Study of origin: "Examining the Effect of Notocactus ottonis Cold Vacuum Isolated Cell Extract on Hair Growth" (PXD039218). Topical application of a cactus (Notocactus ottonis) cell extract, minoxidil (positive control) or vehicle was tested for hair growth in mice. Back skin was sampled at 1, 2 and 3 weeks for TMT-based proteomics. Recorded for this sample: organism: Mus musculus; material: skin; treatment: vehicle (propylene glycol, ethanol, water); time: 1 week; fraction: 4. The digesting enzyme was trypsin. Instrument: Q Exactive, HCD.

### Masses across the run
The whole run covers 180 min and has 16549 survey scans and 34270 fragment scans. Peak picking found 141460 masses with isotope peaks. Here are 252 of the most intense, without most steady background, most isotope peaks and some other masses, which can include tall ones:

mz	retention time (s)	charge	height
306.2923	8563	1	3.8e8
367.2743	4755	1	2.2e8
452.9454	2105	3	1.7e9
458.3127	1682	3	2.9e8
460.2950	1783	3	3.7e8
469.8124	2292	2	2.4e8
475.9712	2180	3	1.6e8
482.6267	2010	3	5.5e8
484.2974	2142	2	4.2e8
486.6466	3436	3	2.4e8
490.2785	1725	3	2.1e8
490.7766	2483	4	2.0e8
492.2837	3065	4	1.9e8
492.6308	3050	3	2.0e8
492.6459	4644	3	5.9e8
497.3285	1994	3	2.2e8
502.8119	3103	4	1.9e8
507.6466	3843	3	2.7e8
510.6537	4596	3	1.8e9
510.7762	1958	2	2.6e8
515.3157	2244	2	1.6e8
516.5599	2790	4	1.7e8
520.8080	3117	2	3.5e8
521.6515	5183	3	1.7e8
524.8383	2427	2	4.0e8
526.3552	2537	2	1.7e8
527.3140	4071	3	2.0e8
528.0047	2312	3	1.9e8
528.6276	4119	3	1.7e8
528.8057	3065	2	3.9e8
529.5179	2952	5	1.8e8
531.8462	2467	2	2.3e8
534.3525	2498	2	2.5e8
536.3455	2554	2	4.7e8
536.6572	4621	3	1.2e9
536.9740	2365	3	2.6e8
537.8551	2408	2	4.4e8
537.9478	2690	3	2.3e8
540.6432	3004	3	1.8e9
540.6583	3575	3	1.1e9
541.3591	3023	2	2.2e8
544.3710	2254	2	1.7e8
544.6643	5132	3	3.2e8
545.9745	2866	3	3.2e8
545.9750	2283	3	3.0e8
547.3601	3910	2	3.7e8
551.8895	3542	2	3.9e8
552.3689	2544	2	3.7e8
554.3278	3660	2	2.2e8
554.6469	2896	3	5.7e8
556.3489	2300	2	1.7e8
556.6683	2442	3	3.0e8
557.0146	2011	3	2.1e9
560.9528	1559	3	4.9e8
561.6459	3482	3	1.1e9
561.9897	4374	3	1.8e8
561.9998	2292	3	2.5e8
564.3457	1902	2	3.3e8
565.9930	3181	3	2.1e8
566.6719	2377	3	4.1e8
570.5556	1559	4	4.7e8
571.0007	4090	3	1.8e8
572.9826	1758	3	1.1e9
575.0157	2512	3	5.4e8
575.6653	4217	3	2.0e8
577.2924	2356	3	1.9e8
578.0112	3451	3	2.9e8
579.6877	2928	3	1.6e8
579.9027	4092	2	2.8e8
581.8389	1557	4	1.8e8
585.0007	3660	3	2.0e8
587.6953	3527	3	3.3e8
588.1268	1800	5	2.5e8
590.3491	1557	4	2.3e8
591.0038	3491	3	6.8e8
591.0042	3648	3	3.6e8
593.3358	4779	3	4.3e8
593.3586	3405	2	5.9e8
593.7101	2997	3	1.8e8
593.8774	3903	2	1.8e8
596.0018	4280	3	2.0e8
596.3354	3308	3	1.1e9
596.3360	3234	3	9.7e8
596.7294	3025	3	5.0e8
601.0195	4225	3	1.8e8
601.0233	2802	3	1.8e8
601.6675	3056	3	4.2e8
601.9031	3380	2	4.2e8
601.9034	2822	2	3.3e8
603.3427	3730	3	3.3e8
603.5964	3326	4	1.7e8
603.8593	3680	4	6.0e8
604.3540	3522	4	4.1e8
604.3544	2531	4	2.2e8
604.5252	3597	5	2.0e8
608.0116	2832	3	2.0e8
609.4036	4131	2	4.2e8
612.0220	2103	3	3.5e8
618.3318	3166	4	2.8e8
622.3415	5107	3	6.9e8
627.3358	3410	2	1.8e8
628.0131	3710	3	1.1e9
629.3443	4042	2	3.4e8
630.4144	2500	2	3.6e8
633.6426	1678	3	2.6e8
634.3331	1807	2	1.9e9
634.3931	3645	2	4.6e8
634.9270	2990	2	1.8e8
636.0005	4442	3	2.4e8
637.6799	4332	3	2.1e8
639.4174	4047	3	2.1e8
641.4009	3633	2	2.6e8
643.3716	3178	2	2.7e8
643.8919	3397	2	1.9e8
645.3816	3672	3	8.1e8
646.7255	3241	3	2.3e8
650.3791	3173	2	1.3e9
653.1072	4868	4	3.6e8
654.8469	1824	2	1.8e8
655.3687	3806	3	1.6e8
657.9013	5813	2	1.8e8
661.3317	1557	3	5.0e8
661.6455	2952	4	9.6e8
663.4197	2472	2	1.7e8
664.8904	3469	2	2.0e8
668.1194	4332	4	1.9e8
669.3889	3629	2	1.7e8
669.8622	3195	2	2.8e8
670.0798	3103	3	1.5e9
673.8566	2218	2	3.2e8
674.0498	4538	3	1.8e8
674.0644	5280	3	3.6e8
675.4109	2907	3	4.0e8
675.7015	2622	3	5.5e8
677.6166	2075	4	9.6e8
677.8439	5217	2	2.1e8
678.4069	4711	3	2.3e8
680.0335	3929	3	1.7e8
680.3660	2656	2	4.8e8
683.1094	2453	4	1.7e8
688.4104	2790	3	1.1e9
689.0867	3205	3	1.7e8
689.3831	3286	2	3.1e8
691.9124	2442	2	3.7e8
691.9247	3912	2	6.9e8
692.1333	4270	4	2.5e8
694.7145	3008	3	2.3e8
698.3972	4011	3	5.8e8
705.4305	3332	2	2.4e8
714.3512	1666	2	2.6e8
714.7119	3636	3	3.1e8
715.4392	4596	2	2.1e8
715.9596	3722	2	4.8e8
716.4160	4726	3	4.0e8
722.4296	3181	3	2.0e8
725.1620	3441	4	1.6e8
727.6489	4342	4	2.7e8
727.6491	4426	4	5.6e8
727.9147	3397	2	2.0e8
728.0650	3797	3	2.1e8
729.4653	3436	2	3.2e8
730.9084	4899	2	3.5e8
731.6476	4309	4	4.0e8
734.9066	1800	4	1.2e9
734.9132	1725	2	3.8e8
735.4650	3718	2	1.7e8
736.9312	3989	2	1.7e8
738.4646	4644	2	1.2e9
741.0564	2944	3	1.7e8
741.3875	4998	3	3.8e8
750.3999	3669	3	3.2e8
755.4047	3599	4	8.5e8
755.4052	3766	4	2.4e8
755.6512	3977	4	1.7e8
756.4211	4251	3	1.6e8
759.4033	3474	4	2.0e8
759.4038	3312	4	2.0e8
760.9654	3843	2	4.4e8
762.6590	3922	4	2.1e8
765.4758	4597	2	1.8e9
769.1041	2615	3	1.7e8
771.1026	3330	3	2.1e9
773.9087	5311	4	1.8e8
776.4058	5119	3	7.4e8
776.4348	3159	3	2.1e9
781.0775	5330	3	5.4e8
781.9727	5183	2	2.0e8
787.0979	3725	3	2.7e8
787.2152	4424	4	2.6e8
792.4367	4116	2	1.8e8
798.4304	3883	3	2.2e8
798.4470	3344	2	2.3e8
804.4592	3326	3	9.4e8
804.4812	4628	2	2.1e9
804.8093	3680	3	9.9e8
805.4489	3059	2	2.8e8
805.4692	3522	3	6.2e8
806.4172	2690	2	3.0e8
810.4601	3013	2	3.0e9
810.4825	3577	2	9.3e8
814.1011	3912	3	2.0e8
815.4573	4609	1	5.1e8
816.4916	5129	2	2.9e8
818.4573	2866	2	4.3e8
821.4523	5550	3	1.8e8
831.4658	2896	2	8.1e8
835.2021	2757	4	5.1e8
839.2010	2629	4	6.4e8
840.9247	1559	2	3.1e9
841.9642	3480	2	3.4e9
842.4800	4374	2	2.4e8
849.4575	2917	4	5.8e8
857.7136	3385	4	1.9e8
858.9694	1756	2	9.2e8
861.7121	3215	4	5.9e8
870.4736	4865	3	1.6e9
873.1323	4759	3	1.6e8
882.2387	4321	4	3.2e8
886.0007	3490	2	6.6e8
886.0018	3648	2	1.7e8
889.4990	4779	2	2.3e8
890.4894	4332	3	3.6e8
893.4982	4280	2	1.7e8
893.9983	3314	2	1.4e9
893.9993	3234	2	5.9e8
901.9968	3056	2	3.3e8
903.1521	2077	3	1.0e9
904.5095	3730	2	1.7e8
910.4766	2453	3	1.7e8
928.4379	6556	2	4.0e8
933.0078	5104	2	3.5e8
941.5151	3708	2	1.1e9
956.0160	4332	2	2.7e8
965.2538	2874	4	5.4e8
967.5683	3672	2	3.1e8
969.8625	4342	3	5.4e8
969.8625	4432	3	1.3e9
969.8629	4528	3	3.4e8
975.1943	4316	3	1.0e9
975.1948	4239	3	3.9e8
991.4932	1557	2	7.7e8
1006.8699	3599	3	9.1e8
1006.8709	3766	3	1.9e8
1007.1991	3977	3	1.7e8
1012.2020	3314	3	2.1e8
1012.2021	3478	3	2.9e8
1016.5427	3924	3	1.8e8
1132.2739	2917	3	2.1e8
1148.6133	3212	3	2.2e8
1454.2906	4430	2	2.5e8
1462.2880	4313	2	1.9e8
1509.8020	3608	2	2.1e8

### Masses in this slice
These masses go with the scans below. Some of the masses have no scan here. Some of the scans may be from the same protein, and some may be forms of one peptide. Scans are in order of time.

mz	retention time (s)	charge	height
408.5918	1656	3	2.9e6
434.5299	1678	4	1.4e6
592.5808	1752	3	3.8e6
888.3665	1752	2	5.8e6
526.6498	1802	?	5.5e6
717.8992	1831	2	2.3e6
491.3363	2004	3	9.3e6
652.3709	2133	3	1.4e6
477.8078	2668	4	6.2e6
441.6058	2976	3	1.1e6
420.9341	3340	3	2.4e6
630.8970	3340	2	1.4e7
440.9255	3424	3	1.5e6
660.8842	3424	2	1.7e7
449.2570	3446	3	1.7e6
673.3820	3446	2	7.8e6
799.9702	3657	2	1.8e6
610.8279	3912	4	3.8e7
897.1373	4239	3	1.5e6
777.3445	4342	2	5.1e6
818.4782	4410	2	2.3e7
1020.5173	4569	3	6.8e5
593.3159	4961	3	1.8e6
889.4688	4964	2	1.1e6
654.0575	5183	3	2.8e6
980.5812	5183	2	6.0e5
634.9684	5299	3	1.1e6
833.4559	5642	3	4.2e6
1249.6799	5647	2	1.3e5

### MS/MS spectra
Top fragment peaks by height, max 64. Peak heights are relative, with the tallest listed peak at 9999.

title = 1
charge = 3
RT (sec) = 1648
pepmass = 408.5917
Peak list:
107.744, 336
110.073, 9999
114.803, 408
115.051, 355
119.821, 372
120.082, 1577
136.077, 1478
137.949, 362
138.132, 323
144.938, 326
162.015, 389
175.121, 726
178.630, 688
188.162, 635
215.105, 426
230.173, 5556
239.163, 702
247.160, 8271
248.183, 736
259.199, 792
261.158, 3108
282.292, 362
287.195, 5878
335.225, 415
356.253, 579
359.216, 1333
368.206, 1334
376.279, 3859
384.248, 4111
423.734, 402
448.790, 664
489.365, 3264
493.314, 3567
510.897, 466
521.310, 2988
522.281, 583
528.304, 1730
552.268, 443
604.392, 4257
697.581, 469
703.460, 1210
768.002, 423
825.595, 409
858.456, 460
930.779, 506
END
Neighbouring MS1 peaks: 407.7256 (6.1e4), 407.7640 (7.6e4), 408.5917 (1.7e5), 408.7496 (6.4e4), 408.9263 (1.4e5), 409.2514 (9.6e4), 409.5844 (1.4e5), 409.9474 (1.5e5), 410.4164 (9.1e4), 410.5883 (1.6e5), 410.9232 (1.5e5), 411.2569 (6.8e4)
Marked peaks:
110.073 → imm(H)
215.105 → internal VD
230.173 → whole tag
259.199 → a(1)
261.158 → b(3)^2
287.195 → b(1)
356.253 → a(2)
368.206 → b(5)^2
376.279 → y(1)
384.248 → b(2)
489.365 → y(2)
493.314 → a(3)
521.310 → b(3)
604.392 → y(3)
703.460 → y(4)
Peptide: [TMT6plex]-GPHVDLK[TMT6plex]
Certainty: almost certain, 99%

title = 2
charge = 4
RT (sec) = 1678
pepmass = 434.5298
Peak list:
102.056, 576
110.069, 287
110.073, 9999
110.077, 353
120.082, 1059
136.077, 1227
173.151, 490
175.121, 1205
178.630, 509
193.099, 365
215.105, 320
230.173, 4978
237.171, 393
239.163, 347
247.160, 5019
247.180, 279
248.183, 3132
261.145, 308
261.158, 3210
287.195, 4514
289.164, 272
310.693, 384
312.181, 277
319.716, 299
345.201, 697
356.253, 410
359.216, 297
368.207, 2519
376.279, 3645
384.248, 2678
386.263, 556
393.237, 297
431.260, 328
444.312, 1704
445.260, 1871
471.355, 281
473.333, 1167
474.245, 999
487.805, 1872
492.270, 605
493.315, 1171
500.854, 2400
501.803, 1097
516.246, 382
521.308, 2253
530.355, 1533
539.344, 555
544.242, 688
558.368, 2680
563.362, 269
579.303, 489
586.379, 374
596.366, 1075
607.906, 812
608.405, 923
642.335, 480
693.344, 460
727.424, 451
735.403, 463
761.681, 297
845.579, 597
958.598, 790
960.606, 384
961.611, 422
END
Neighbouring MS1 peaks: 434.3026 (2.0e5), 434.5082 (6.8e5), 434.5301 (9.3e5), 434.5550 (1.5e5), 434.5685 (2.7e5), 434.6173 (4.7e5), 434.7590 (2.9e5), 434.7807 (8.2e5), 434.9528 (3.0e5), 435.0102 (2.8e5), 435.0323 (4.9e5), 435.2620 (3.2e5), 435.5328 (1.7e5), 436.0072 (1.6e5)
Against scan 1, this peptide measures about 511.34 Da heavier. Shared peaks include scan 1's b(1), b(2), b(3), b(3)^2, b(5)^2 and y(1).
Marked peaks:
110.073 → imm(H)
215.105 → internal VD
230.173 → whole tag
237.171 → y(2)^2
261.158 → b(3)^2
287.195 → b(1)
310.693 → b(4)^2
356.253 → a(2)
368.207 → b(5)^2
376.279 → y(1)
384.248 → b(2)
444.312 → y(4)^2
471.355 → internal LK[TMT6plex]
473.333 → y(2)
493.315 → a(3)
500.854 → y(5)^2
521.308 → b(3)
530.355 → y(3)
558.368 → y(6)^2
586.379 → internal DLK[TMT6plex]
607.906 → y(7)^2
608.405 → y(7)^2 13C
735.403 → b(5)
Peptide: [TMT6plex]-GPHVDLK[TMT6plex]GPK[TMT6plex]
Certainty: almost certain, 99%

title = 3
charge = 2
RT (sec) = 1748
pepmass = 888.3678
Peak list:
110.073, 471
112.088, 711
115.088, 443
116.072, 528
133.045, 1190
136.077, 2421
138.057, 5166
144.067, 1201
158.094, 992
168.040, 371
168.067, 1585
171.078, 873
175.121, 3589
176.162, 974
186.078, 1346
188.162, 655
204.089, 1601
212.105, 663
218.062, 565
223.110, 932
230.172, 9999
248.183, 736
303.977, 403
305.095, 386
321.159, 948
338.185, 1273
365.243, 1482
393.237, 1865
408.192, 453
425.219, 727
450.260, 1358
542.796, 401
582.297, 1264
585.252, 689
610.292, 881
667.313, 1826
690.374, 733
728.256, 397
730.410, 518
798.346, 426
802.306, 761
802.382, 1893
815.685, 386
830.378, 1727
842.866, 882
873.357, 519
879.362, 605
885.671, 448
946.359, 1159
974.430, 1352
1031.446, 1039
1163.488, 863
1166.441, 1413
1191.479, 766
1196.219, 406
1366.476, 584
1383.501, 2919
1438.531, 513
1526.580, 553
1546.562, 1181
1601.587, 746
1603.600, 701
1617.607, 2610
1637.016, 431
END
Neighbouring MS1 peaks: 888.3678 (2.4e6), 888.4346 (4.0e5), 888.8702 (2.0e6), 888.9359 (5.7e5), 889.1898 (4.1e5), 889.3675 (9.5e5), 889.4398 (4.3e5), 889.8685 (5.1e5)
Marked peaks:
112.088 → imm(R-NH3)
133.045 → imm(C(cam))
136.077 → imm(Y)
158.094 → y(1)-NH3
175.121 → y(1)
218.062 → internal GC[Carbamidomethyl]
230.172 → whole tag
305.095 → internal SGC[Carbamidomethyl]
321.159 → y(2)-NH3
338.185 → y(2)
365.243 → a(1)
393.237 → b(1)
408.192 → y(3)-NH3
425.219 → y(3)
450.260 → b(2)
582.297 → a(3)
585.252 → y(4)
610.292 → b(3)
667.313 → b(4)
728.256 → y(5)-NH3
802.306 → y(6)
802.382 → a(5)
830.378 → b(5)
879.362 → p-H2O^2
946.359 → y(8)
974.430 → b(7)
1031.446 → b(8)
1163.488 → a(9)
1166.441 → y(10)
1191.479 → b(9)
1366.476 → y(12)-NH3
1383.501 → y(12)
Peptide: [TMT6plex]-YGC[Carbamidomethyl]GYGSGC[Carbamidomethyl]C[Carbamidomethyl]SYR
Certainty: almost certain, 99%

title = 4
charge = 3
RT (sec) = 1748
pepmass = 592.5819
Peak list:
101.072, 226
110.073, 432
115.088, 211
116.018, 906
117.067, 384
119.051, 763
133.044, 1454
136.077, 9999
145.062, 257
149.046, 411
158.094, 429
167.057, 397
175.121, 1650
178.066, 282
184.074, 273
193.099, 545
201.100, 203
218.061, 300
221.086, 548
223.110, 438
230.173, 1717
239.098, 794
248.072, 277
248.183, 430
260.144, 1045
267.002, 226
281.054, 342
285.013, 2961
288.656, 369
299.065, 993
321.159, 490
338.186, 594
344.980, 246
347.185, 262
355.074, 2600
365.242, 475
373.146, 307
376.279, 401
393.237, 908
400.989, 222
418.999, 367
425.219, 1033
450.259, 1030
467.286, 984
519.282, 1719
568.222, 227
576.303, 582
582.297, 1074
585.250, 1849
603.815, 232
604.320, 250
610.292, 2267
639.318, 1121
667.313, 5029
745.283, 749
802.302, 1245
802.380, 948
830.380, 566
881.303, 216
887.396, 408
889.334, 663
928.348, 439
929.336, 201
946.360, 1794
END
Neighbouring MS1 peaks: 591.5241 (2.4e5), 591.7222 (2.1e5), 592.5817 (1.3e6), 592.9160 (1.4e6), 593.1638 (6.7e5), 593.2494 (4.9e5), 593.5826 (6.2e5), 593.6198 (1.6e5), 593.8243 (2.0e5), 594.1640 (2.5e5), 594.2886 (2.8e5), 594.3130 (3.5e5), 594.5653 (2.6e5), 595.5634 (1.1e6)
Same neutral mass as scan 3, in a different charge state and at about the same time. The peaks in common include that scan's b(4), b(5), y(1), y(2), y(3), y(4), y(6) and y(8).
Marked peaks:
117.067 → internal GS-CO
133.044 → imm(C(cam))
136.077 → imm(Y)
145.062 → internal GS
158.094 → y(1)-NH3
175.121 → y(1)
218.061 → internal GC[Carbamidomethyl]
230.173 → whole tag
248.072 → internal C[Carbamidomethyl]S
321.159 → y(2)-NH3
338.186 → y(2)
365.242 → a(1)
373.146 → y(5)^2
393.237 → b(1)
425.219 → y(3)
450.259 → b(2)
568.222 → y(4)-NH3
582.297 → a(3)
585.250 → y(4)
610.292 → b(3)
639.318 → a(4)
667.313 → b(4)
745.283 → y(5)
802.302 → y(6)
802.380 → a(5)
830.380 → b(5)
887.396 → b(6)
889.334 → y(7)
928.348 → y(8)-H2O
929.336 → y(8)-NH3
946.360 → y(8)
Peptide: [TMT6plex]-YGC[Carbamidomethyl]GYGSGC[Carbamidomethyl]C[Carbamidomethyl]SYR
Certainty: almost certain, 99%

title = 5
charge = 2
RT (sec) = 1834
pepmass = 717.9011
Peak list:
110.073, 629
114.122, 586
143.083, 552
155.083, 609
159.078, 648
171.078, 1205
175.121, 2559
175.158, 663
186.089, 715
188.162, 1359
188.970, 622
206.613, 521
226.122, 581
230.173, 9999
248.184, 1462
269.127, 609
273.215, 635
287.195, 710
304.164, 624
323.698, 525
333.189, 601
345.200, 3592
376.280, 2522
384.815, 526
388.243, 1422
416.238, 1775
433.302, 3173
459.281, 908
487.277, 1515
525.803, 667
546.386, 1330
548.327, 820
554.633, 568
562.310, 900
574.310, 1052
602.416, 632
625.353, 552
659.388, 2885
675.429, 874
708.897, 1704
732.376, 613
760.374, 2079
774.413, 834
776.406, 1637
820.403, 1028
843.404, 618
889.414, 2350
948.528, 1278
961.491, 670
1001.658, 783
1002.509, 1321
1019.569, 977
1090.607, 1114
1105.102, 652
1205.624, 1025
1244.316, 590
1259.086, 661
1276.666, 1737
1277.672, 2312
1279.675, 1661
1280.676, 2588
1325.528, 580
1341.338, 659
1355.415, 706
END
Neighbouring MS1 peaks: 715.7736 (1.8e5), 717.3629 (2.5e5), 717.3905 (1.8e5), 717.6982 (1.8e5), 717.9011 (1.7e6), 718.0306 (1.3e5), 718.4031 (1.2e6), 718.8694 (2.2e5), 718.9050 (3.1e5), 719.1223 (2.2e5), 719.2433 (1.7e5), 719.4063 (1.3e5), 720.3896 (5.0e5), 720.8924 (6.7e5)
Marked peaks:
230.173 → whole tag
345.200 → b(1)
376.280 → y(1)
388.243 → a(2)
416.238 → b(2)
433.302 → y(2)
459.281 → a(3)
487.277 → b(3)
546.386 → y(3)
574.310 → b(4)
675.429 → y(4)
708.897 → p-H2O^2
732.376 → a(6)
760.374 → b(6)
889.414 → b(7)
948.528 → y(7)
1002.509 → b(8)
1019.569 → y(8)
1090.607 → y(9)
Peptide: [TMT6plex]-DAASGEEIGK[TMT6plex]
Certainty: almost certain, 99%

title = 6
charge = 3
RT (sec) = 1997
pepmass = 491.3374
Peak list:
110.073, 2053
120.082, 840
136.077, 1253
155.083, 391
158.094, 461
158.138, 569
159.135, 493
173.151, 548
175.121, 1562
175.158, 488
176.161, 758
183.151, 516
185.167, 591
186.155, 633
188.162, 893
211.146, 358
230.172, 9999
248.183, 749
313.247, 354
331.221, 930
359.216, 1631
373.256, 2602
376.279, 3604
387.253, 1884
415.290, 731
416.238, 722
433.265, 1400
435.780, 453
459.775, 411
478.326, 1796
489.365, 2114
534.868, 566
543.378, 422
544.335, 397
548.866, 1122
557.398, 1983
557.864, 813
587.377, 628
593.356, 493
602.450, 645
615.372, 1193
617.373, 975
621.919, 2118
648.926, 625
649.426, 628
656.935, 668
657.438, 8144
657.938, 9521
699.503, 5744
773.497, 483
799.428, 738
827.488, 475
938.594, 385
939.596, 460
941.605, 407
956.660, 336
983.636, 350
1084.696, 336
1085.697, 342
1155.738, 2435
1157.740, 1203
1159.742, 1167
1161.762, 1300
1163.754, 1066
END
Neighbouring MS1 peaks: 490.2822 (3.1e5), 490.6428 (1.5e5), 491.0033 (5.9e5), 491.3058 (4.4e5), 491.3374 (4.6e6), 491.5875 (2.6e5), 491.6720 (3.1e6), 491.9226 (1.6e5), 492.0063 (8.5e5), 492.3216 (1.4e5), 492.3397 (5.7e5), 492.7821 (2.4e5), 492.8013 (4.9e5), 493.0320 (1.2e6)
Marked peaks:
230.172 → whole tag
331.221 → a(1)
359.216 → b(1)
376.279 → y(1)
387.253 → b(3)^2
416.238 → b(2)
435.780 → b(4)^2
489.365 → y(2)
548.866 → b(6)^2
557.398 → y(6)^2
602.450 → y(3)
699.503 → y(4)
773.497 → b(3)
983.636 → b(5)
Peptide: [TMT6plex]-EGK[TMT6plex]PLLK[TMT6plex]
Certainty: almost certain, 99%

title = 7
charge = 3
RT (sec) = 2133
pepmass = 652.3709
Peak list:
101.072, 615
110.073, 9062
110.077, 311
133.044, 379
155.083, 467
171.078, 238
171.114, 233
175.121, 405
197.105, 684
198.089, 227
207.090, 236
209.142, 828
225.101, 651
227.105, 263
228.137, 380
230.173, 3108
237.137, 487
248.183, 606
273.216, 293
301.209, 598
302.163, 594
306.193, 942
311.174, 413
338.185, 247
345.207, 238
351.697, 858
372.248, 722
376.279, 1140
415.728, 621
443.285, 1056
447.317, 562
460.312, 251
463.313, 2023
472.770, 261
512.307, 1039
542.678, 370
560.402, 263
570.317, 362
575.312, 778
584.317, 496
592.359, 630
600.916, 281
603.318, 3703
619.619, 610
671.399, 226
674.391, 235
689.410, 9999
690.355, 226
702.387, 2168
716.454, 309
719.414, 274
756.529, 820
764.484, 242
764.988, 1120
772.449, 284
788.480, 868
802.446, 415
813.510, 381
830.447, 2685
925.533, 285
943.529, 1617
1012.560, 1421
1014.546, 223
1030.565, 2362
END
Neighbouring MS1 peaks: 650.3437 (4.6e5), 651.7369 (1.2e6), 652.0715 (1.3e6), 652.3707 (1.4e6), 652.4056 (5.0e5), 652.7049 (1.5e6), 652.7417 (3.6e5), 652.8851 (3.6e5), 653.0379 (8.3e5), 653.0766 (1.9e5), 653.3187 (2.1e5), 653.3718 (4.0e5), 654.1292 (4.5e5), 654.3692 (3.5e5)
Marked peaks:
101.072 → imm(Q)
110.073 → imm(H)
133.044 → imm(C(cam))
197.105 → internal SH-CO
207.090 → internal SH-H2O
209.142 → internal HV-CO
225.101 → internal SH
227.105 → internal PE
228.137 → internal VQ
230.173 → whole tag
237.137 → internal HV
273.216 → a(1)
301.209 → b(1)
338.185 → internal LSH
345.207 → y(4)^2
372.248 → b(2)
376.279 → y(1)
443.285 → b(3)
463.313 → y(2)
575.312 → b(9)-H2O^2
584.317 → b(9)^2
592.359 → y(3)
603.318 → b(4)
671.399 → y(4)-H2O
674.391 → a(5)
689.410 → y(4)
702.387 → b(5)
788.480 → y(5)
802.446 → a(6)
830.447 → b(6)
925.533 → y(6)
943.529 → b(7)
1030.565 → b(8)
Peptide: [TMT6plex]-AAAC[Carbamidomethyl]VQLSHVPESK[TMT6plex]
Certainty: almost certain, 99%

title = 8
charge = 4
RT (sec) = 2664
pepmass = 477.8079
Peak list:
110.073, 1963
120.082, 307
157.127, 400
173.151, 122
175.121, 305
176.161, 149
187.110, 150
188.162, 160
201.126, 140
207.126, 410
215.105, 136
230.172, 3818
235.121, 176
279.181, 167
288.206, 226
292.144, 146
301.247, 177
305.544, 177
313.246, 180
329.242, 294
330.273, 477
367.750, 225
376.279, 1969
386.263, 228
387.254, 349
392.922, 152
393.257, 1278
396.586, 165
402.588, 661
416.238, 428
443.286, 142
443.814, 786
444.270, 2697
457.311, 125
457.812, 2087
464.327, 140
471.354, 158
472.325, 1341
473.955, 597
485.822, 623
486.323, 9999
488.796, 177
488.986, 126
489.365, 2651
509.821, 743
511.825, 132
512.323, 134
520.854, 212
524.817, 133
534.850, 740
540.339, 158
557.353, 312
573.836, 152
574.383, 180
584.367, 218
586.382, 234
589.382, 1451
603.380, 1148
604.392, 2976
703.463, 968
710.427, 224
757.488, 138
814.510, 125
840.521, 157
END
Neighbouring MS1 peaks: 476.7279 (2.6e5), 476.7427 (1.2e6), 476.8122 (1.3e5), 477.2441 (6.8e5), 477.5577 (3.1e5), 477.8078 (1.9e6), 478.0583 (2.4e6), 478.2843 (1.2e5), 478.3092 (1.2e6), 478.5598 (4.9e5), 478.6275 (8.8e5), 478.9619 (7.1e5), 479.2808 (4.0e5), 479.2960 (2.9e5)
Against scan 1, this peptide measures about 684.45 Da heavier. Shared peaks include that scan's y(1), y(2), y(3) and y(4). Moved by the same mass, divided by the ion's charge: scan 1's b(3)^2 to 603.380 (b(7)^2 here), b(5)^2 to 710.427 (b(9)^2 here).
Marked peaks:
110.073 → imm(H)
187.110 → internal VD-CO
207.126 → internal PH-CO
215.105 → internal VD
230.172 → whole tag
235.121 → internal PH
292.144 → internal GPH
301.247 → a(1)
329.242 → b(1)
376.279 → y(1)
402.588 → b(7)^3
444.270 → b(2)
457.812 → b(4)^2
471.354 → y(2)-H2O
473.955 → b(9)^3
486.323 → b(5)^2
488.796 → y(7)-H2O^2
488.986 → y(9)^3
489.365 → y(2)
534.850 → b(6)^2
557.353 → b(3)
586.382 → y(3)-H2O
603.380 → b(7)^2
604.392 → y(3)
703.463 → y(4)
710.427 → b(9)^2
840.521 → y(5)
Peptide: [TMT6plex]-VDLK[TMT6plex]GPHVDLK[TMT6plex]
Certainty: almost certain, 99%

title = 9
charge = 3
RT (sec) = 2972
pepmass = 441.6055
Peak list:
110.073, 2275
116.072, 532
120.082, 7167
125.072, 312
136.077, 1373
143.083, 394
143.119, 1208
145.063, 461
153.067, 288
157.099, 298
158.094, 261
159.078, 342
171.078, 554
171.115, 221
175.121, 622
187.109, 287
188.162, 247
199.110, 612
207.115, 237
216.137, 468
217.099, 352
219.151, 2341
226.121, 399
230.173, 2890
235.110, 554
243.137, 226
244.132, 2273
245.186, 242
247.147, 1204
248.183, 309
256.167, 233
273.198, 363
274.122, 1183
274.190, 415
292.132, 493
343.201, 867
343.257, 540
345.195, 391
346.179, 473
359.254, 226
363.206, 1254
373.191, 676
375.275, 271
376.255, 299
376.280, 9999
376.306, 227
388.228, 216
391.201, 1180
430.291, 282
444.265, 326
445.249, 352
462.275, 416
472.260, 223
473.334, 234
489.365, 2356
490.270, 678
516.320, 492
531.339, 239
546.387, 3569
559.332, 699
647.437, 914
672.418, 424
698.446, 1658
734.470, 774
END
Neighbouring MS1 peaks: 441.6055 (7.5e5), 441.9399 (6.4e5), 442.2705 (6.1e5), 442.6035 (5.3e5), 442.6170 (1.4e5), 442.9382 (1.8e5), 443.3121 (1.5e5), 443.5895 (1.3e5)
Marked peaks:
120.082 → imm(F)
143.119 → internal GL-CO
145.063 → internal SG
157.099 → internal GV
159.078 → internal TG
171.115 → internal GL
187.109 → internal VS
207.115 → internal FS-CO
217.099 → internal FS-H2O
219.151 → a(2)
226.121 → internal SGV-H2O
230.173 → whole tag
235.110 → internal FS
244.132 → internal SGV
245.186 → y(2)^2
247.147 → b(2)
256.167 → internal GVV
274.122 → internal FSG-H2O
292.132 → internal FSG
343.201 → internal SGVV
359.254 → y(1)-NH3
363.206 → a(4)
373.191 → b(4)-H2O
376.280 → y(1)
391.201 → b(4)
462.275 → a(5)
472.260 → b(5)-H2O
489.365 → y(2)
490.270 → b(5)
546.387 → y(3)
647.437 → y(4)
734.470 → y(5)
Peptide: VFSGVVSTGLK[TMT6plex]
Certainty: almost certain, 99%

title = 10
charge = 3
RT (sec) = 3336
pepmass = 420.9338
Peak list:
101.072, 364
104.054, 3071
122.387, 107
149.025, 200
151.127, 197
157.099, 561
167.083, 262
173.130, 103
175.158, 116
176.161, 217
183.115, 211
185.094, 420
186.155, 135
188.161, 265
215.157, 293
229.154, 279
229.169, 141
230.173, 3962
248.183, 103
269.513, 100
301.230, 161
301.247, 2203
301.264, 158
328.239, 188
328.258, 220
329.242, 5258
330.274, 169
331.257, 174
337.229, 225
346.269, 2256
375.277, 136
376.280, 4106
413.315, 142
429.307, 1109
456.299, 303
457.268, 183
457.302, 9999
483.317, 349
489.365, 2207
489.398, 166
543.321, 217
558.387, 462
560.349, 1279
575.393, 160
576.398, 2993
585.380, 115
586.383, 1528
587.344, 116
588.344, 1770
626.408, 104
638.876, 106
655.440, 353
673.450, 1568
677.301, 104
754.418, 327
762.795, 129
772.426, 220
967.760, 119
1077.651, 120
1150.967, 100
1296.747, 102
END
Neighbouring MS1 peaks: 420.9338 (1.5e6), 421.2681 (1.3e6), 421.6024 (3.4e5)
Marked peaks:
101.072 → imm(Q)
104.054 → imm(M)
157.099 → internal PS-CO
167.083 → internal PS-H2O
185.094 → internal PS
230.173 → whole tag
301.247 → a(1)
329.242 → b(1)
337.229 → y(4)^2
376.280 → y(1)
429.307 → a(2)
457.302 → b(2)
489.365 → y(2)
558.387 → y(3)-H2O
560.349 → a(3)
576.398 → y(3)
588.344 → b(3)
655.440 → y(4)-H2O
673.450 → y(4)
754.418 → b(5)-H2O
772.426 → b(5)
Peptide: [TMT6plex]-VQMPSLK[TMT6plex]
Certainty: almost certain, 99%

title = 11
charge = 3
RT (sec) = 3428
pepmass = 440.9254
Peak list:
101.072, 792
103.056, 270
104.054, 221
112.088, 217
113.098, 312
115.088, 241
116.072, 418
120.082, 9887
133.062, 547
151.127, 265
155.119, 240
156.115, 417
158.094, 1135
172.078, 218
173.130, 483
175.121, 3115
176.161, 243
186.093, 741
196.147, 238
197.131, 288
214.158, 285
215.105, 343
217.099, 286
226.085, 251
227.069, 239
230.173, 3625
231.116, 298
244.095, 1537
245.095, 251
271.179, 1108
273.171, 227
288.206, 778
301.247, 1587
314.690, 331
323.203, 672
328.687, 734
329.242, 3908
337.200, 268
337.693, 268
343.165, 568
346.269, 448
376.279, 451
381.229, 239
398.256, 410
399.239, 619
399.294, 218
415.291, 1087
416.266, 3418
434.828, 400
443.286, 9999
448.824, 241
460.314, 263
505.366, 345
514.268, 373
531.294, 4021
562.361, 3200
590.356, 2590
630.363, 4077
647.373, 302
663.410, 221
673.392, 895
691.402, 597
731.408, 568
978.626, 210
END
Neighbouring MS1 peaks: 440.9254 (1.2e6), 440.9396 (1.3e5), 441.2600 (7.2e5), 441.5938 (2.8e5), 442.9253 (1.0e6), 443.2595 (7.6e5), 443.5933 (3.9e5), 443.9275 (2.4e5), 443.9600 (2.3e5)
Marked peaks:
101.072 → imm(Q)
112.088 → imm(R-NH3)
120.082 → imm(F)
158.094 → y(1)-NH3
175.121 → y(1)
215.105 → internal VD
230.173 → whole tag
244.095 → internal DQ
271.179 → y(2)-NH3
288.206 → y(2)
301.247 → a(1)
329.242 → b(1)
343.165 → internal VDQ
398.256 → y(3)-H2O
399.239 → y(3)-NH3
415.291 → a(2)
416.266 → y(3)
443.286 → b(2)
514.268 → y(4)-NH3
531.294 → y(4)
562.361 → a(3)
590.356 → b(3)
630.363 → y(5)
663.410 → a(4)
673.392 → b(4)-H2O
691.402 → b(4)
731.408 → y(6)
Peptide: [TMT6plex]-VNFTVDQIR
Certainty: almost certain, 99%

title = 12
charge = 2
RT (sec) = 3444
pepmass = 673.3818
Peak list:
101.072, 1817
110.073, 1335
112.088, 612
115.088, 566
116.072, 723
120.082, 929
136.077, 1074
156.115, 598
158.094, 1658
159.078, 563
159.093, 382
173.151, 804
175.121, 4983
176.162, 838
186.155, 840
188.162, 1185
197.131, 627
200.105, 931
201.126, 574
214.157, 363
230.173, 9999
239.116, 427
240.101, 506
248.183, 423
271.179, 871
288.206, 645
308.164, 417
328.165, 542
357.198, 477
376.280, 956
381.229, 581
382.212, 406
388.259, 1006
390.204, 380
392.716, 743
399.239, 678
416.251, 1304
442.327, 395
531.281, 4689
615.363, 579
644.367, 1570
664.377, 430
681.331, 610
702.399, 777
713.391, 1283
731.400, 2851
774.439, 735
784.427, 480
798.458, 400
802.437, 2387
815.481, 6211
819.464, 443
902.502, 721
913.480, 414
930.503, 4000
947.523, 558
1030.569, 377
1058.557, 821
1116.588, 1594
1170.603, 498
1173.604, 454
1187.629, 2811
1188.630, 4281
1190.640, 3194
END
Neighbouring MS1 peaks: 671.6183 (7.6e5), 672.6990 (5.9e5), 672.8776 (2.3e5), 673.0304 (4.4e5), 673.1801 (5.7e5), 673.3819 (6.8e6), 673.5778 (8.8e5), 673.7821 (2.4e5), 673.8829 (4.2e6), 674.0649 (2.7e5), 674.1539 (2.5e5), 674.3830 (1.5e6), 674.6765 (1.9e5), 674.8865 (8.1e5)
Marked peaks:
101.072 → imm(Q)
112.088 → imm(R-NH3)
158.094 → y(1)-NH3
159.078 → internal SA
159.093 → imm(W)
175.121 → y(1)
200.105 → internal AQ
201.126 → internal LS
230.173 → whole tag
271.179 → y(2)-NH3
288.206 → y(2)
328.165 → internal AQQ
388.259 → a(1)
399.239 → y(3)-NH3
416.251 → b(1)
531.281 → b(2)
615.363 → y(5)
644.367 → b(3)
664.377 → p-H2O^2
702.399 → y(6)
713.391 → b(4)-H2O
731.400 → b(4)
774.439 → a(5)
784.427 → b(5)-H2O
798.458 → y(7)-NH3
802.437 → b(5)
815.481 → y(7)
902.502 → a(6)
930.503 → b(6)
1030.569 → a(7)
1058.557 → b(7)
Peptide: [TMT6plex]-WDLSAQQIR
Certainty: almost certain, 99%

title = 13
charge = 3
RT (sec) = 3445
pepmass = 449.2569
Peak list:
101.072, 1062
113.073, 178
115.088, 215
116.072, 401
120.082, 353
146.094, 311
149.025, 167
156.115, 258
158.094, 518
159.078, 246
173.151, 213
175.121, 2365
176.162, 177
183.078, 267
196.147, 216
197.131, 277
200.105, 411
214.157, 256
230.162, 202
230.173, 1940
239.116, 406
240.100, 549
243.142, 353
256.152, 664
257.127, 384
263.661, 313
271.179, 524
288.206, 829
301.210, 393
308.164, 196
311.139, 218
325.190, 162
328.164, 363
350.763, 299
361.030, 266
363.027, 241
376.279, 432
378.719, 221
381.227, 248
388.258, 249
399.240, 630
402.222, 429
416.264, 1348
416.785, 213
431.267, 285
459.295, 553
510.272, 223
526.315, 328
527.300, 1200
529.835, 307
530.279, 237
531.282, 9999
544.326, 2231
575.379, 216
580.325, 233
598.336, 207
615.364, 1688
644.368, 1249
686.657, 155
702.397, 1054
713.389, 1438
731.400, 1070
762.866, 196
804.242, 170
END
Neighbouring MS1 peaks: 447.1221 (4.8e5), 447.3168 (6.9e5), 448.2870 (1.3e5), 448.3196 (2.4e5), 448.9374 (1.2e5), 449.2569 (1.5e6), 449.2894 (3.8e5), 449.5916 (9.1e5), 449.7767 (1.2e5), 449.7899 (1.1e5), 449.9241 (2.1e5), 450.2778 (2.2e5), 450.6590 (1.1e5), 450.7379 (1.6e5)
The same neutral mass as scan 12, at another charge and at about the same time. Recurring here: that scan's b(2), b(3), b(4), y(1), y(2), y(5) and y(6).
Marked peaks:
101.072 → imm(Q)
158.094 → y(1)-NH3
159.078 → internal SA
175.121 → y(1)
200.105 → internal AQ
230.173 → whole tag
257.127 → internal QQ
271.179 → y(2)-NH3
288.206 → y(2)
328.164 → internal AQQ
388.258 → a(1)
399.240 → y(3)-NH3
416.264 → y(3)
526.315 → y(4)-H2O
527.300 → y(4)-NH3
531.282 → b(2)
544.326 → y(4)
598.336 → y(5)-NH3
615.364 → y(5)
644.368 → b(3)
702.397 → y(6)
713.389 → b(4)-H2O
731.400 → b(4)
Peptide: [TMT6plex]-WDLSAQQIR
Certainty: almost certain, 99%

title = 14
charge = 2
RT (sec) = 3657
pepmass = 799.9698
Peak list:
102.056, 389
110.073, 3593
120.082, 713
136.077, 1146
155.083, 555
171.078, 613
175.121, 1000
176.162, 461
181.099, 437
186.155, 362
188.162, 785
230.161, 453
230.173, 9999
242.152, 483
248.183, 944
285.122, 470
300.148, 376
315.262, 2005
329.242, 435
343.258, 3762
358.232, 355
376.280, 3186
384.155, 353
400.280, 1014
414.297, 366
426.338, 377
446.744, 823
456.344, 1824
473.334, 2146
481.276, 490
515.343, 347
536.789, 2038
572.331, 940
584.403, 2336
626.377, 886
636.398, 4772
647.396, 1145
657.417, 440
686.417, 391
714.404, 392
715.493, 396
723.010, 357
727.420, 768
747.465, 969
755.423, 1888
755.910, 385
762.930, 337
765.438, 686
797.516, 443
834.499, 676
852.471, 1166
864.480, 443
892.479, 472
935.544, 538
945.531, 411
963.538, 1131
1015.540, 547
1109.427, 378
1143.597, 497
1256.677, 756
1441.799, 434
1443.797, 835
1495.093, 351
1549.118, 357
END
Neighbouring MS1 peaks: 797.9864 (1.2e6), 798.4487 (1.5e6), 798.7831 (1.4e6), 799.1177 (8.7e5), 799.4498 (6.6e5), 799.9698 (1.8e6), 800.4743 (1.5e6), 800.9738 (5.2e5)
Marked peaks:
102.056 → imm(E)
136.077 → imm(Y)
230.173 → whole tag
315.262 → a(1)
343.258 → b(1)
376.280 → y(1)
456.344 → b(2)
584.403 → b(3)
636.398 → y(3)
747.465 → b(4)
765.438 → y(4)
834.499 → b(5)
852.471 → y(5)
935.544 → a(6)
945.531 → b(6)-H2O
963.538 → b(6)
1015.540 → y(6)
1143.597 → y(7)
1256.677 → y(8)
Peptide: [TMT6plex]-ILQYSEPYK[TMT6plex]
Certainty: almost certain, 99%

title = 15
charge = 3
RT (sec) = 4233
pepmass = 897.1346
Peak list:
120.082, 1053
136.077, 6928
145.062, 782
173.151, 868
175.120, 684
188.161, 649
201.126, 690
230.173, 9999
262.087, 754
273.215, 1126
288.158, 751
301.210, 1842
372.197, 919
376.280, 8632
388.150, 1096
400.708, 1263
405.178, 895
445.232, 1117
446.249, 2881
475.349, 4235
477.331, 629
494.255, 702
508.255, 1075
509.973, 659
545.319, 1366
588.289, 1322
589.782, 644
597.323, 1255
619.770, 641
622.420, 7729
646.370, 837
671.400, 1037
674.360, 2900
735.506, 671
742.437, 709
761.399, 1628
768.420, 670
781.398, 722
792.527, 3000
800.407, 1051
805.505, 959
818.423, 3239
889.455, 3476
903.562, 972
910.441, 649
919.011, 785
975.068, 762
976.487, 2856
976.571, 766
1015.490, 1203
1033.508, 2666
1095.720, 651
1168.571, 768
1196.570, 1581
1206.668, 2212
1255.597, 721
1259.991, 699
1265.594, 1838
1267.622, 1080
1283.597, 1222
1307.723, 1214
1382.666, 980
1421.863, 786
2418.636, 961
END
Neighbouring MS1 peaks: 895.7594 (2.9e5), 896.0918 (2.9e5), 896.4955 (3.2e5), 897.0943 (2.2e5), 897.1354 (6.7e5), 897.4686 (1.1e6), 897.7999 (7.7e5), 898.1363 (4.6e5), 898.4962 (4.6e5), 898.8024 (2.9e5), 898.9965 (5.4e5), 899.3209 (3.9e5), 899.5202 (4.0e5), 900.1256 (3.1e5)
Marked peaks:
120.082 → imm(F)
136.077 → imm(Y)
145.062 → internal SG
201.126 → internal VT
230.173 → whole tag
288.158 → internal SVT
376.280 → y(1)
446.249 → b(2)
475.349 → y(2)
545.319 → b(3)
622.420 → y(3)
646.370 → a(4)
674.360 → b(4)
735.506 → y(4)
761.399 → b(5)
792.527 → y(5)
800.407 → b(6)-H2O
818.423 → b(6)
889.455 → b(7)
903.562 → y(6)-NH3
976.487 → b(8)
1015.490 → b(9)-H2O
1033.508 → b(9)
1196.570 → b(10)
1206.668 → y(10)
1265.594 → b(11)-H2O
1283.597 → b(11)
1307.723 → y(11)
1382.666 → b(12)
Peptide: [TMT6plex]-TDVESGASGYSVTGGGDQGIFVK[TMT6plex]
Certainty: almost certain, 99%

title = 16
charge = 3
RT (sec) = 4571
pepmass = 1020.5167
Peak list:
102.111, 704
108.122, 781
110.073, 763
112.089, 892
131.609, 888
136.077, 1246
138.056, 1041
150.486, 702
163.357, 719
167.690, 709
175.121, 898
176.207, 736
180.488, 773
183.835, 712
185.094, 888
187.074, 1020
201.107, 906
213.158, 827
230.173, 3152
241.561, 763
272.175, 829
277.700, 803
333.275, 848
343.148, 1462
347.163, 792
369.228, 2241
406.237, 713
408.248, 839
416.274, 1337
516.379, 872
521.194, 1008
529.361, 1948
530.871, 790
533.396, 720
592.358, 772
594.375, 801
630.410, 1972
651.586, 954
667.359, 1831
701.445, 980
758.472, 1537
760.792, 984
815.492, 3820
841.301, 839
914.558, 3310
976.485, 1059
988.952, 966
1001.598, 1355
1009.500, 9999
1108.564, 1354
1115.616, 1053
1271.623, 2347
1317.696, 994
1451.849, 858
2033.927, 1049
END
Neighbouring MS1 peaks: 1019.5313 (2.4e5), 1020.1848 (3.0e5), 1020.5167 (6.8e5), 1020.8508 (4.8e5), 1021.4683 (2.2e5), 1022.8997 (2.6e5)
Marked peaks:
112.089 → imm(R-NH3)
136.077 → imm(Y)
175.121 → y(1)
185.094 → internal SP
187.074 → internal GE
230.173 → whole tag
272.175 → y(2)
343.148 → internal PMN
369.228 → y(3)
416.274 → b(2)
529.361 → b(3)
630.410 → b(4)
667.359 → y(6)
701.445 → b(5)
758.472 → b(6)
815.492 → b(7)
914.558 → b(8)
1001.598 → b(9)
1009.500 → y(9)
1108.564 → y(10)
1271.623 → y(11)
Peptide: [TMT6plex]-SVLTAGGVSGEELDENYVPMNPNSPPR via the M+1 peak
Certainty: highly likely, 95%

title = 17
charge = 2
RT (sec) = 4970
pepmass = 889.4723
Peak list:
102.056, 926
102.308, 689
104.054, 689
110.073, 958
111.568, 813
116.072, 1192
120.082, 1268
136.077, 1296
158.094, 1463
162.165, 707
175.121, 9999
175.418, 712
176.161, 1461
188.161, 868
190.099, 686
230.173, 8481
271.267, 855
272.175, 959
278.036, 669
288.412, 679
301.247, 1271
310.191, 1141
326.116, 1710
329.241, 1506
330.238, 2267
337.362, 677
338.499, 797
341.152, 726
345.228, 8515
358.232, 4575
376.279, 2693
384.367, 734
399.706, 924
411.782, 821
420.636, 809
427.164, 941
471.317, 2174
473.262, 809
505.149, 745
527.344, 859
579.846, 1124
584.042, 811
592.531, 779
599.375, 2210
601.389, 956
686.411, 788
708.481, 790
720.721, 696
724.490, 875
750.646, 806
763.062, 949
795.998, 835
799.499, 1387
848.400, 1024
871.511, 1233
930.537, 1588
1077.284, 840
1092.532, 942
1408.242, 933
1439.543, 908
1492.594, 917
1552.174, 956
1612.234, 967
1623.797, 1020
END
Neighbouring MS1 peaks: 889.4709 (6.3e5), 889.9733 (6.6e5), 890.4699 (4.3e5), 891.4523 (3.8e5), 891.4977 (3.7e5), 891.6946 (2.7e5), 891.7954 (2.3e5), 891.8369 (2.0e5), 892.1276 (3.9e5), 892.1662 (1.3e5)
Marked peaks:
102.056 → imm(E)
104.054 → imm(M)
158.094 → y(1)-NH3
175.121 → y(1)
230.173 → whole tag
330.238 → a(1)
345.228 → y(3)
358.232 → b(1)
471.317 → b(2)
599.375 → b(3)
686.411 → b(4)
799.499 → b(5)
848.400 → y(7)
930.537 → b(6)
1092.532 → y(9)
Peptide: [TMT6plex]-QIQSLMC[Carbamidomethyl]EVDGLR
Certainty: almost certain, 99%

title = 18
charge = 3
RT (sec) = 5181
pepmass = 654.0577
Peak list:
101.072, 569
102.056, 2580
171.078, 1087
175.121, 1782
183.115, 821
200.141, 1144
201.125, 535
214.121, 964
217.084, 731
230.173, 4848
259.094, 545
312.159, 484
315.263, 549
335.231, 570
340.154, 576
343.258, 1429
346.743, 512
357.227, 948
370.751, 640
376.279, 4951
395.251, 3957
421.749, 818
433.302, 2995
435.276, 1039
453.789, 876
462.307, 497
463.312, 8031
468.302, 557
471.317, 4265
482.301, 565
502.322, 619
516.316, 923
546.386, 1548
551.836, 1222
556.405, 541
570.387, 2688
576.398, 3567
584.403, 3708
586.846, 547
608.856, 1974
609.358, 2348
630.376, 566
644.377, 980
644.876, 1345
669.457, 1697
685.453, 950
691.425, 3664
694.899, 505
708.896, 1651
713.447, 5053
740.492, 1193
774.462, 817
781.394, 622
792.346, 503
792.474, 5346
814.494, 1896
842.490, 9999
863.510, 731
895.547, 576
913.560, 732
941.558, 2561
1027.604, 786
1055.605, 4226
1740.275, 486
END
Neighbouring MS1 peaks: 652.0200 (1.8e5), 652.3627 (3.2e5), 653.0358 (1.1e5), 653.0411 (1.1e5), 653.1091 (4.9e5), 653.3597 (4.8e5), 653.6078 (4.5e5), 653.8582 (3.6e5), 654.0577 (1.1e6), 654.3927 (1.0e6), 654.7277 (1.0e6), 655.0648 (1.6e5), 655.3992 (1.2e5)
Marked peaks:
101.072 → imm(Q)
102.056 → imm(E)
183.115 → internal LS-H2O
201.125 → internal LS
214.121 → internal VN
217.084 → internal TD
230.173 → whole tag
259.094 → internal EE
315.263 → a(1)
343.258 → b(1)
376.279 → y(1)
463.312 → y(2)
471.317 → b(2)
556.405 → a(3)
576.398 → y(3)
584.403 → b(3)
685.453 → a(4)
691.425 → y(4)
713.447 → b(4)
774.462 → y(5)-H2O
792.474 → y(5)
814.494 → a(5)
842.490 → b(5)
913.560 → a(6)
941.558 → b(6)
1027.604 → a(7)
1055.605 → b(7)
Peptide: [TMT6plex]-LQLEEVNITDLSK[TMT6plex]
Certainty: almost certain, 99%
Probably mixed in: [TMT6plex]-AVGIVATTGVSTEIGK[TMT6plex] (3+), giving y(2) 433.302, y(3) 546.386, b(4) 570.387, b(5) 669.457, b(6) 740.492, y(6) 863.510

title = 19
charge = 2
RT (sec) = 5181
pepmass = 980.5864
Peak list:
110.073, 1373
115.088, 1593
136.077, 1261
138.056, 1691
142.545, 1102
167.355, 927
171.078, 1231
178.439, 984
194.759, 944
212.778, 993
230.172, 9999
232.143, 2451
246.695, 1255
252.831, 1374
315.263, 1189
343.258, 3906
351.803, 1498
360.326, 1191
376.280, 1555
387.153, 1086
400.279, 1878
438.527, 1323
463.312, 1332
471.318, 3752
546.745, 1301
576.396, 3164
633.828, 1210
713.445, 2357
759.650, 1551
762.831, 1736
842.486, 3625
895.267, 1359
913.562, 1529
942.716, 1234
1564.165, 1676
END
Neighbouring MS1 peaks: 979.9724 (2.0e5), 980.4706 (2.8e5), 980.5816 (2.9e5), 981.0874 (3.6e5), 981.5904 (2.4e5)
Same neutral mass as scan 18, at another charge and at about the same time. Recurring here: scan 18's b(1), b(2), b(4), b(5), y(1), y(2) and y(3).
Marked peaks:
230.172 → whole tag
315.263 → a(1)
343.258 → b(1)
376.280 → y(1)
463.312 → y(2)
471.318 → b(2)
576.396 → y(3)
713.445 → b(4)
842.486 → b(5)
Peptide: [TMT6plex]-LQLEEVNITDLSK[TMT6plex]
Certainty: almost certain, 99%

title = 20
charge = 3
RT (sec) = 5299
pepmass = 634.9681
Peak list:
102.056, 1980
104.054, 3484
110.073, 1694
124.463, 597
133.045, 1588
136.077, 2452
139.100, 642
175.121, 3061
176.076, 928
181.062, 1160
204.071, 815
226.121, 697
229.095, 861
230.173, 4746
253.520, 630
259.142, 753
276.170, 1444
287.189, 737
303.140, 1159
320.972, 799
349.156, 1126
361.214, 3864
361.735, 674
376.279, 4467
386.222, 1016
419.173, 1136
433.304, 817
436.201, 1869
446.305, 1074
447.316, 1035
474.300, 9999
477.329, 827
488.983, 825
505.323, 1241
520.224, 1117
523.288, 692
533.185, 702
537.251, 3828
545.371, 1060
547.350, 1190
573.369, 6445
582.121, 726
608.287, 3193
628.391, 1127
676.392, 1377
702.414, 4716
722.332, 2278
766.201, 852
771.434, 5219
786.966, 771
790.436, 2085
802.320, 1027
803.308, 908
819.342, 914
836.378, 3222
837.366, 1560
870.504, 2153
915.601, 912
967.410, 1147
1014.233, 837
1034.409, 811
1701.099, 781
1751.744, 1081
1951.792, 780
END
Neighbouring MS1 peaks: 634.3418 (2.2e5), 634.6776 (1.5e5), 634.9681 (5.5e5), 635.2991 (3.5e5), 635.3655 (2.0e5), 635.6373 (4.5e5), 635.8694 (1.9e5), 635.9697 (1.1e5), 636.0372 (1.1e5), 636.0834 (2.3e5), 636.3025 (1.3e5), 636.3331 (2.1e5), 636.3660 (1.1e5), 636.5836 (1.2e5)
Marked peaks: none
Peptide: no reliable match

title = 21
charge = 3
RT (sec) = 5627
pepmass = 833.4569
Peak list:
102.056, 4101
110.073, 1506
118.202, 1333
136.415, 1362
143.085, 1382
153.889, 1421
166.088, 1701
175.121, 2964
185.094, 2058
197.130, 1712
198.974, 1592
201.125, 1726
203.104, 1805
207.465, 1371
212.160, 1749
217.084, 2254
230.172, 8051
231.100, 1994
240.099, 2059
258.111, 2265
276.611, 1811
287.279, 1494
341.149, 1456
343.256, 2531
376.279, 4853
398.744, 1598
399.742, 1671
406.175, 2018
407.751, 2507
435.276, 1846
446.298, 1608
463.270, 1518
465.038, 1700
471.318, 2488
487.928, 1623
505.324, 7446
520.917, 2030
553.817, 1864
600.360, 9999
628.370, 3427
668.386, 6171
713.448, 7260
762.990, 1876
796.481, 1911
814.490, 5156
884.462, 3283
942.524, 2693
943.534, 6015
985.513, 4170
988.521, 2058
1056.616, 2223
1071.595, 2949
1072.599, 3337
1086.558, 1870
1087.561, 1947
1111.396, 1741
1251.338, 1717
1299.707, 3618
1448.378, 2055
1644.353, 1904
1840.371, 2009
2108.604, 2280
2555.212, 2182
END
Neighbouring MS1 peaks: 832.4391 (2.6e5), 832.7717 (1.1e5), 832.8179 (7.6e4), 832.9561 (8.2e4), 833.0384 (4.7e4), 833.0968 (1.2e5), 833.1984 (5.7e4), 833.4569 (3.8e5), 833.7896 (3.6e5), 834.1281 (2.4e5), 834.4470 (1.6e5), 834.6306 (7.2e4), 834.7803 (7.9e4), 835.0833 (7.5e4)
Marked peaks:
102.056 → imm(E)
185.094 → internal TT-H2O
203.104 → internal TT
217.084 → internal SE
230.172 → whole tag
231.100 → internal TE
240.099 → internal QE-H2O
258.111 → internal QE
343.256 → b(1)
376.279 → y(1)
471.318 → b(2)
505.324 → y(2)
600.360 → b(3)
668.386 → y(3)
713.448 → b(4)
796.481 → b(5)-H2O
814.490 → b(5)
884.462 → y(5)
943.534 → b(6)
985.513 → y(6)
1071.595 → b(7)
1072.599 → b(7) 13C
1086.558 → y(7)
1087.561 → y(7) 13C
1299.707 → b(9)
Peptide: [TMT6plex]-IQEITEQLDITTSEYEK[TMT6plex]
Certainty: almost certain, 99%

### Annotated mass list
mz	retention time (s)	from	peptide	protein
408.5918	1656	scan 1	[TMT6plex]-GPHVDLK[TMT6plex]	Ahnak2
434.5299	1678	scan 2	[TMT6plex]-GPHVDLK[TMT6plex]GPK[TMT6plex]	Ahnak2
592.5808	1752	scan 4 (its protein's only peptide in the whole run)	[TMT6plex]-YGC[Carbamidomethyl]GYGSGC[Carbamidomethyl]C[Carbamidomethyl]SYR	Krtap21-1 (or a close relative) (rests on one peptide)
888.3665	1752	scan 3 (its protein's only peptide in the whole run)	[TMT6plex]-YGC[Carbamidomethyl]GYGSGC[Carbamidomethyl]C[Carbamidomethyl]SYR	Krtap21-1 (or a close relative) (rests on one peptide)
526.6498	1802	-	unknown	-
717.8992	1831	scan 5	[TMT6plex]-DAASGEEIGK[TMT6plex]	Thop1
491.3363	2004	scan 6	[TMT6plex]-EGK[TMT6plex]PLLK[TMT6plex]	Eef2
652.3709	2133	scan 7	[TMT6plex]-AAAC[Carbamidomethyl]VQLSHVPESK[TMT6plex]	Ahnak2
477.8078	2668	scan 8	[TMT6plex]-VDLK[TMT6plex]GPHVDLK[TMT6plex]	Ahnak2
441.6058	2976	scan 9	VFSGVVSTGLK[TMT6plex]	Eef2
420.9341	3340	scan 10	[TMT6plex]-VQMPSLK[TMT6plex]	Ahnak2
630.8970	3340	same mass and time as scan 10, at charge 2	[TMT6plex]-VQMPSLK[TMT6plex]	Ahnak2
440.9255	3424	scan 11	[TMT6plex]-VNFTVDQIR	Eef2
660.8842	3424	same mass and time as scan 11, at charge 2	[TMT6plex]-VNFTVDQIR	Eef2
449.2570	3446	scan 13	[TMT6plex]-WDLSAQQIR	Thop1
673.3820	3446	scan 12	[TMT6plex]-WDLSAQQIR	Thop1
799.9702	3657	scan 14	[TMT6plex]-ILQYSEPYK[TMT6plex]	Ahnak2
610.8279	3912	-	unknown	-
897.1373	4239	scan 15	[TMT6plex]-TDVESGASGYSVTGGGDQGIFVK[TMT6plex]	Ahnak2
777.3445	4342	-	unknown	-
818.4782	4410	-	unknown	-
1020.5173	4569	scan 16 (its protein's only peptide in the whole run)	[TMT6plex]-SVLTAGGVSGEELDENYVPMNPNSPPR via the M+1 peak	Gab1 (rests on one peptide)
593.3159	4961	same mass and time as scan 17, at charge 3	[TMT6plex]-QIQSLMC[Carbamidomethyl]EVDGLR	Prph
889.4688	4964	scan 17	[TMT6plex]-QIQSLMC[Carbamidomethyl]EVDGLR	Prph
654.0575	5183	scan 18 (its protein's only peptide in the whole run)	[TMT6plex]-LQLEEVNITDLSK[TMT6plex]	Il1rn (rests on one peptide)
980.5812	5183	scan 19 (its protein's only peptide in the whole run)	[TMT6plex]-LQLEEVNITDLSK[TMT6plex]	Il1rn (rests on one peptide)
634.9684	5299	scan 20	unknown	-
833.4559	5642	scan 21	[TMT6plex]-IQEITEQLDITTSEYEK[TMT6plex]	Hspd1
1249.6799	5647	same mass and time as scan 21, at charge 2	[TMT6plex]-IQEITEQLDITTSEYEK[TMT6plex]	Hspd1

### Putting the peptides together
- Scans 1, 2, 7, 8, 10, 14 and 15: 7 peptides of AHNAK nucleoprotein 2 (Ahnak2, A0A7N9VR94, Mus musculus). These scans cover residues 113-135, 173-181, 593-599, 603-616 and 2962-2975 of its 3501 residues.
- Scans 5, 12 and 13: 2 peptides of Thimet oligopeptidase (Thop1, Q8C1A5, Mus musculus). These scans cover residues 26-34 and 401-410 of its 687 residues.
- Scans 6, 9 and 11: 3 peptides of Elongation factor 2 (Eef2, P58252, Mus musculus). These scans cover residues 2-10, 331-337 and 416-426 of its 858 residues.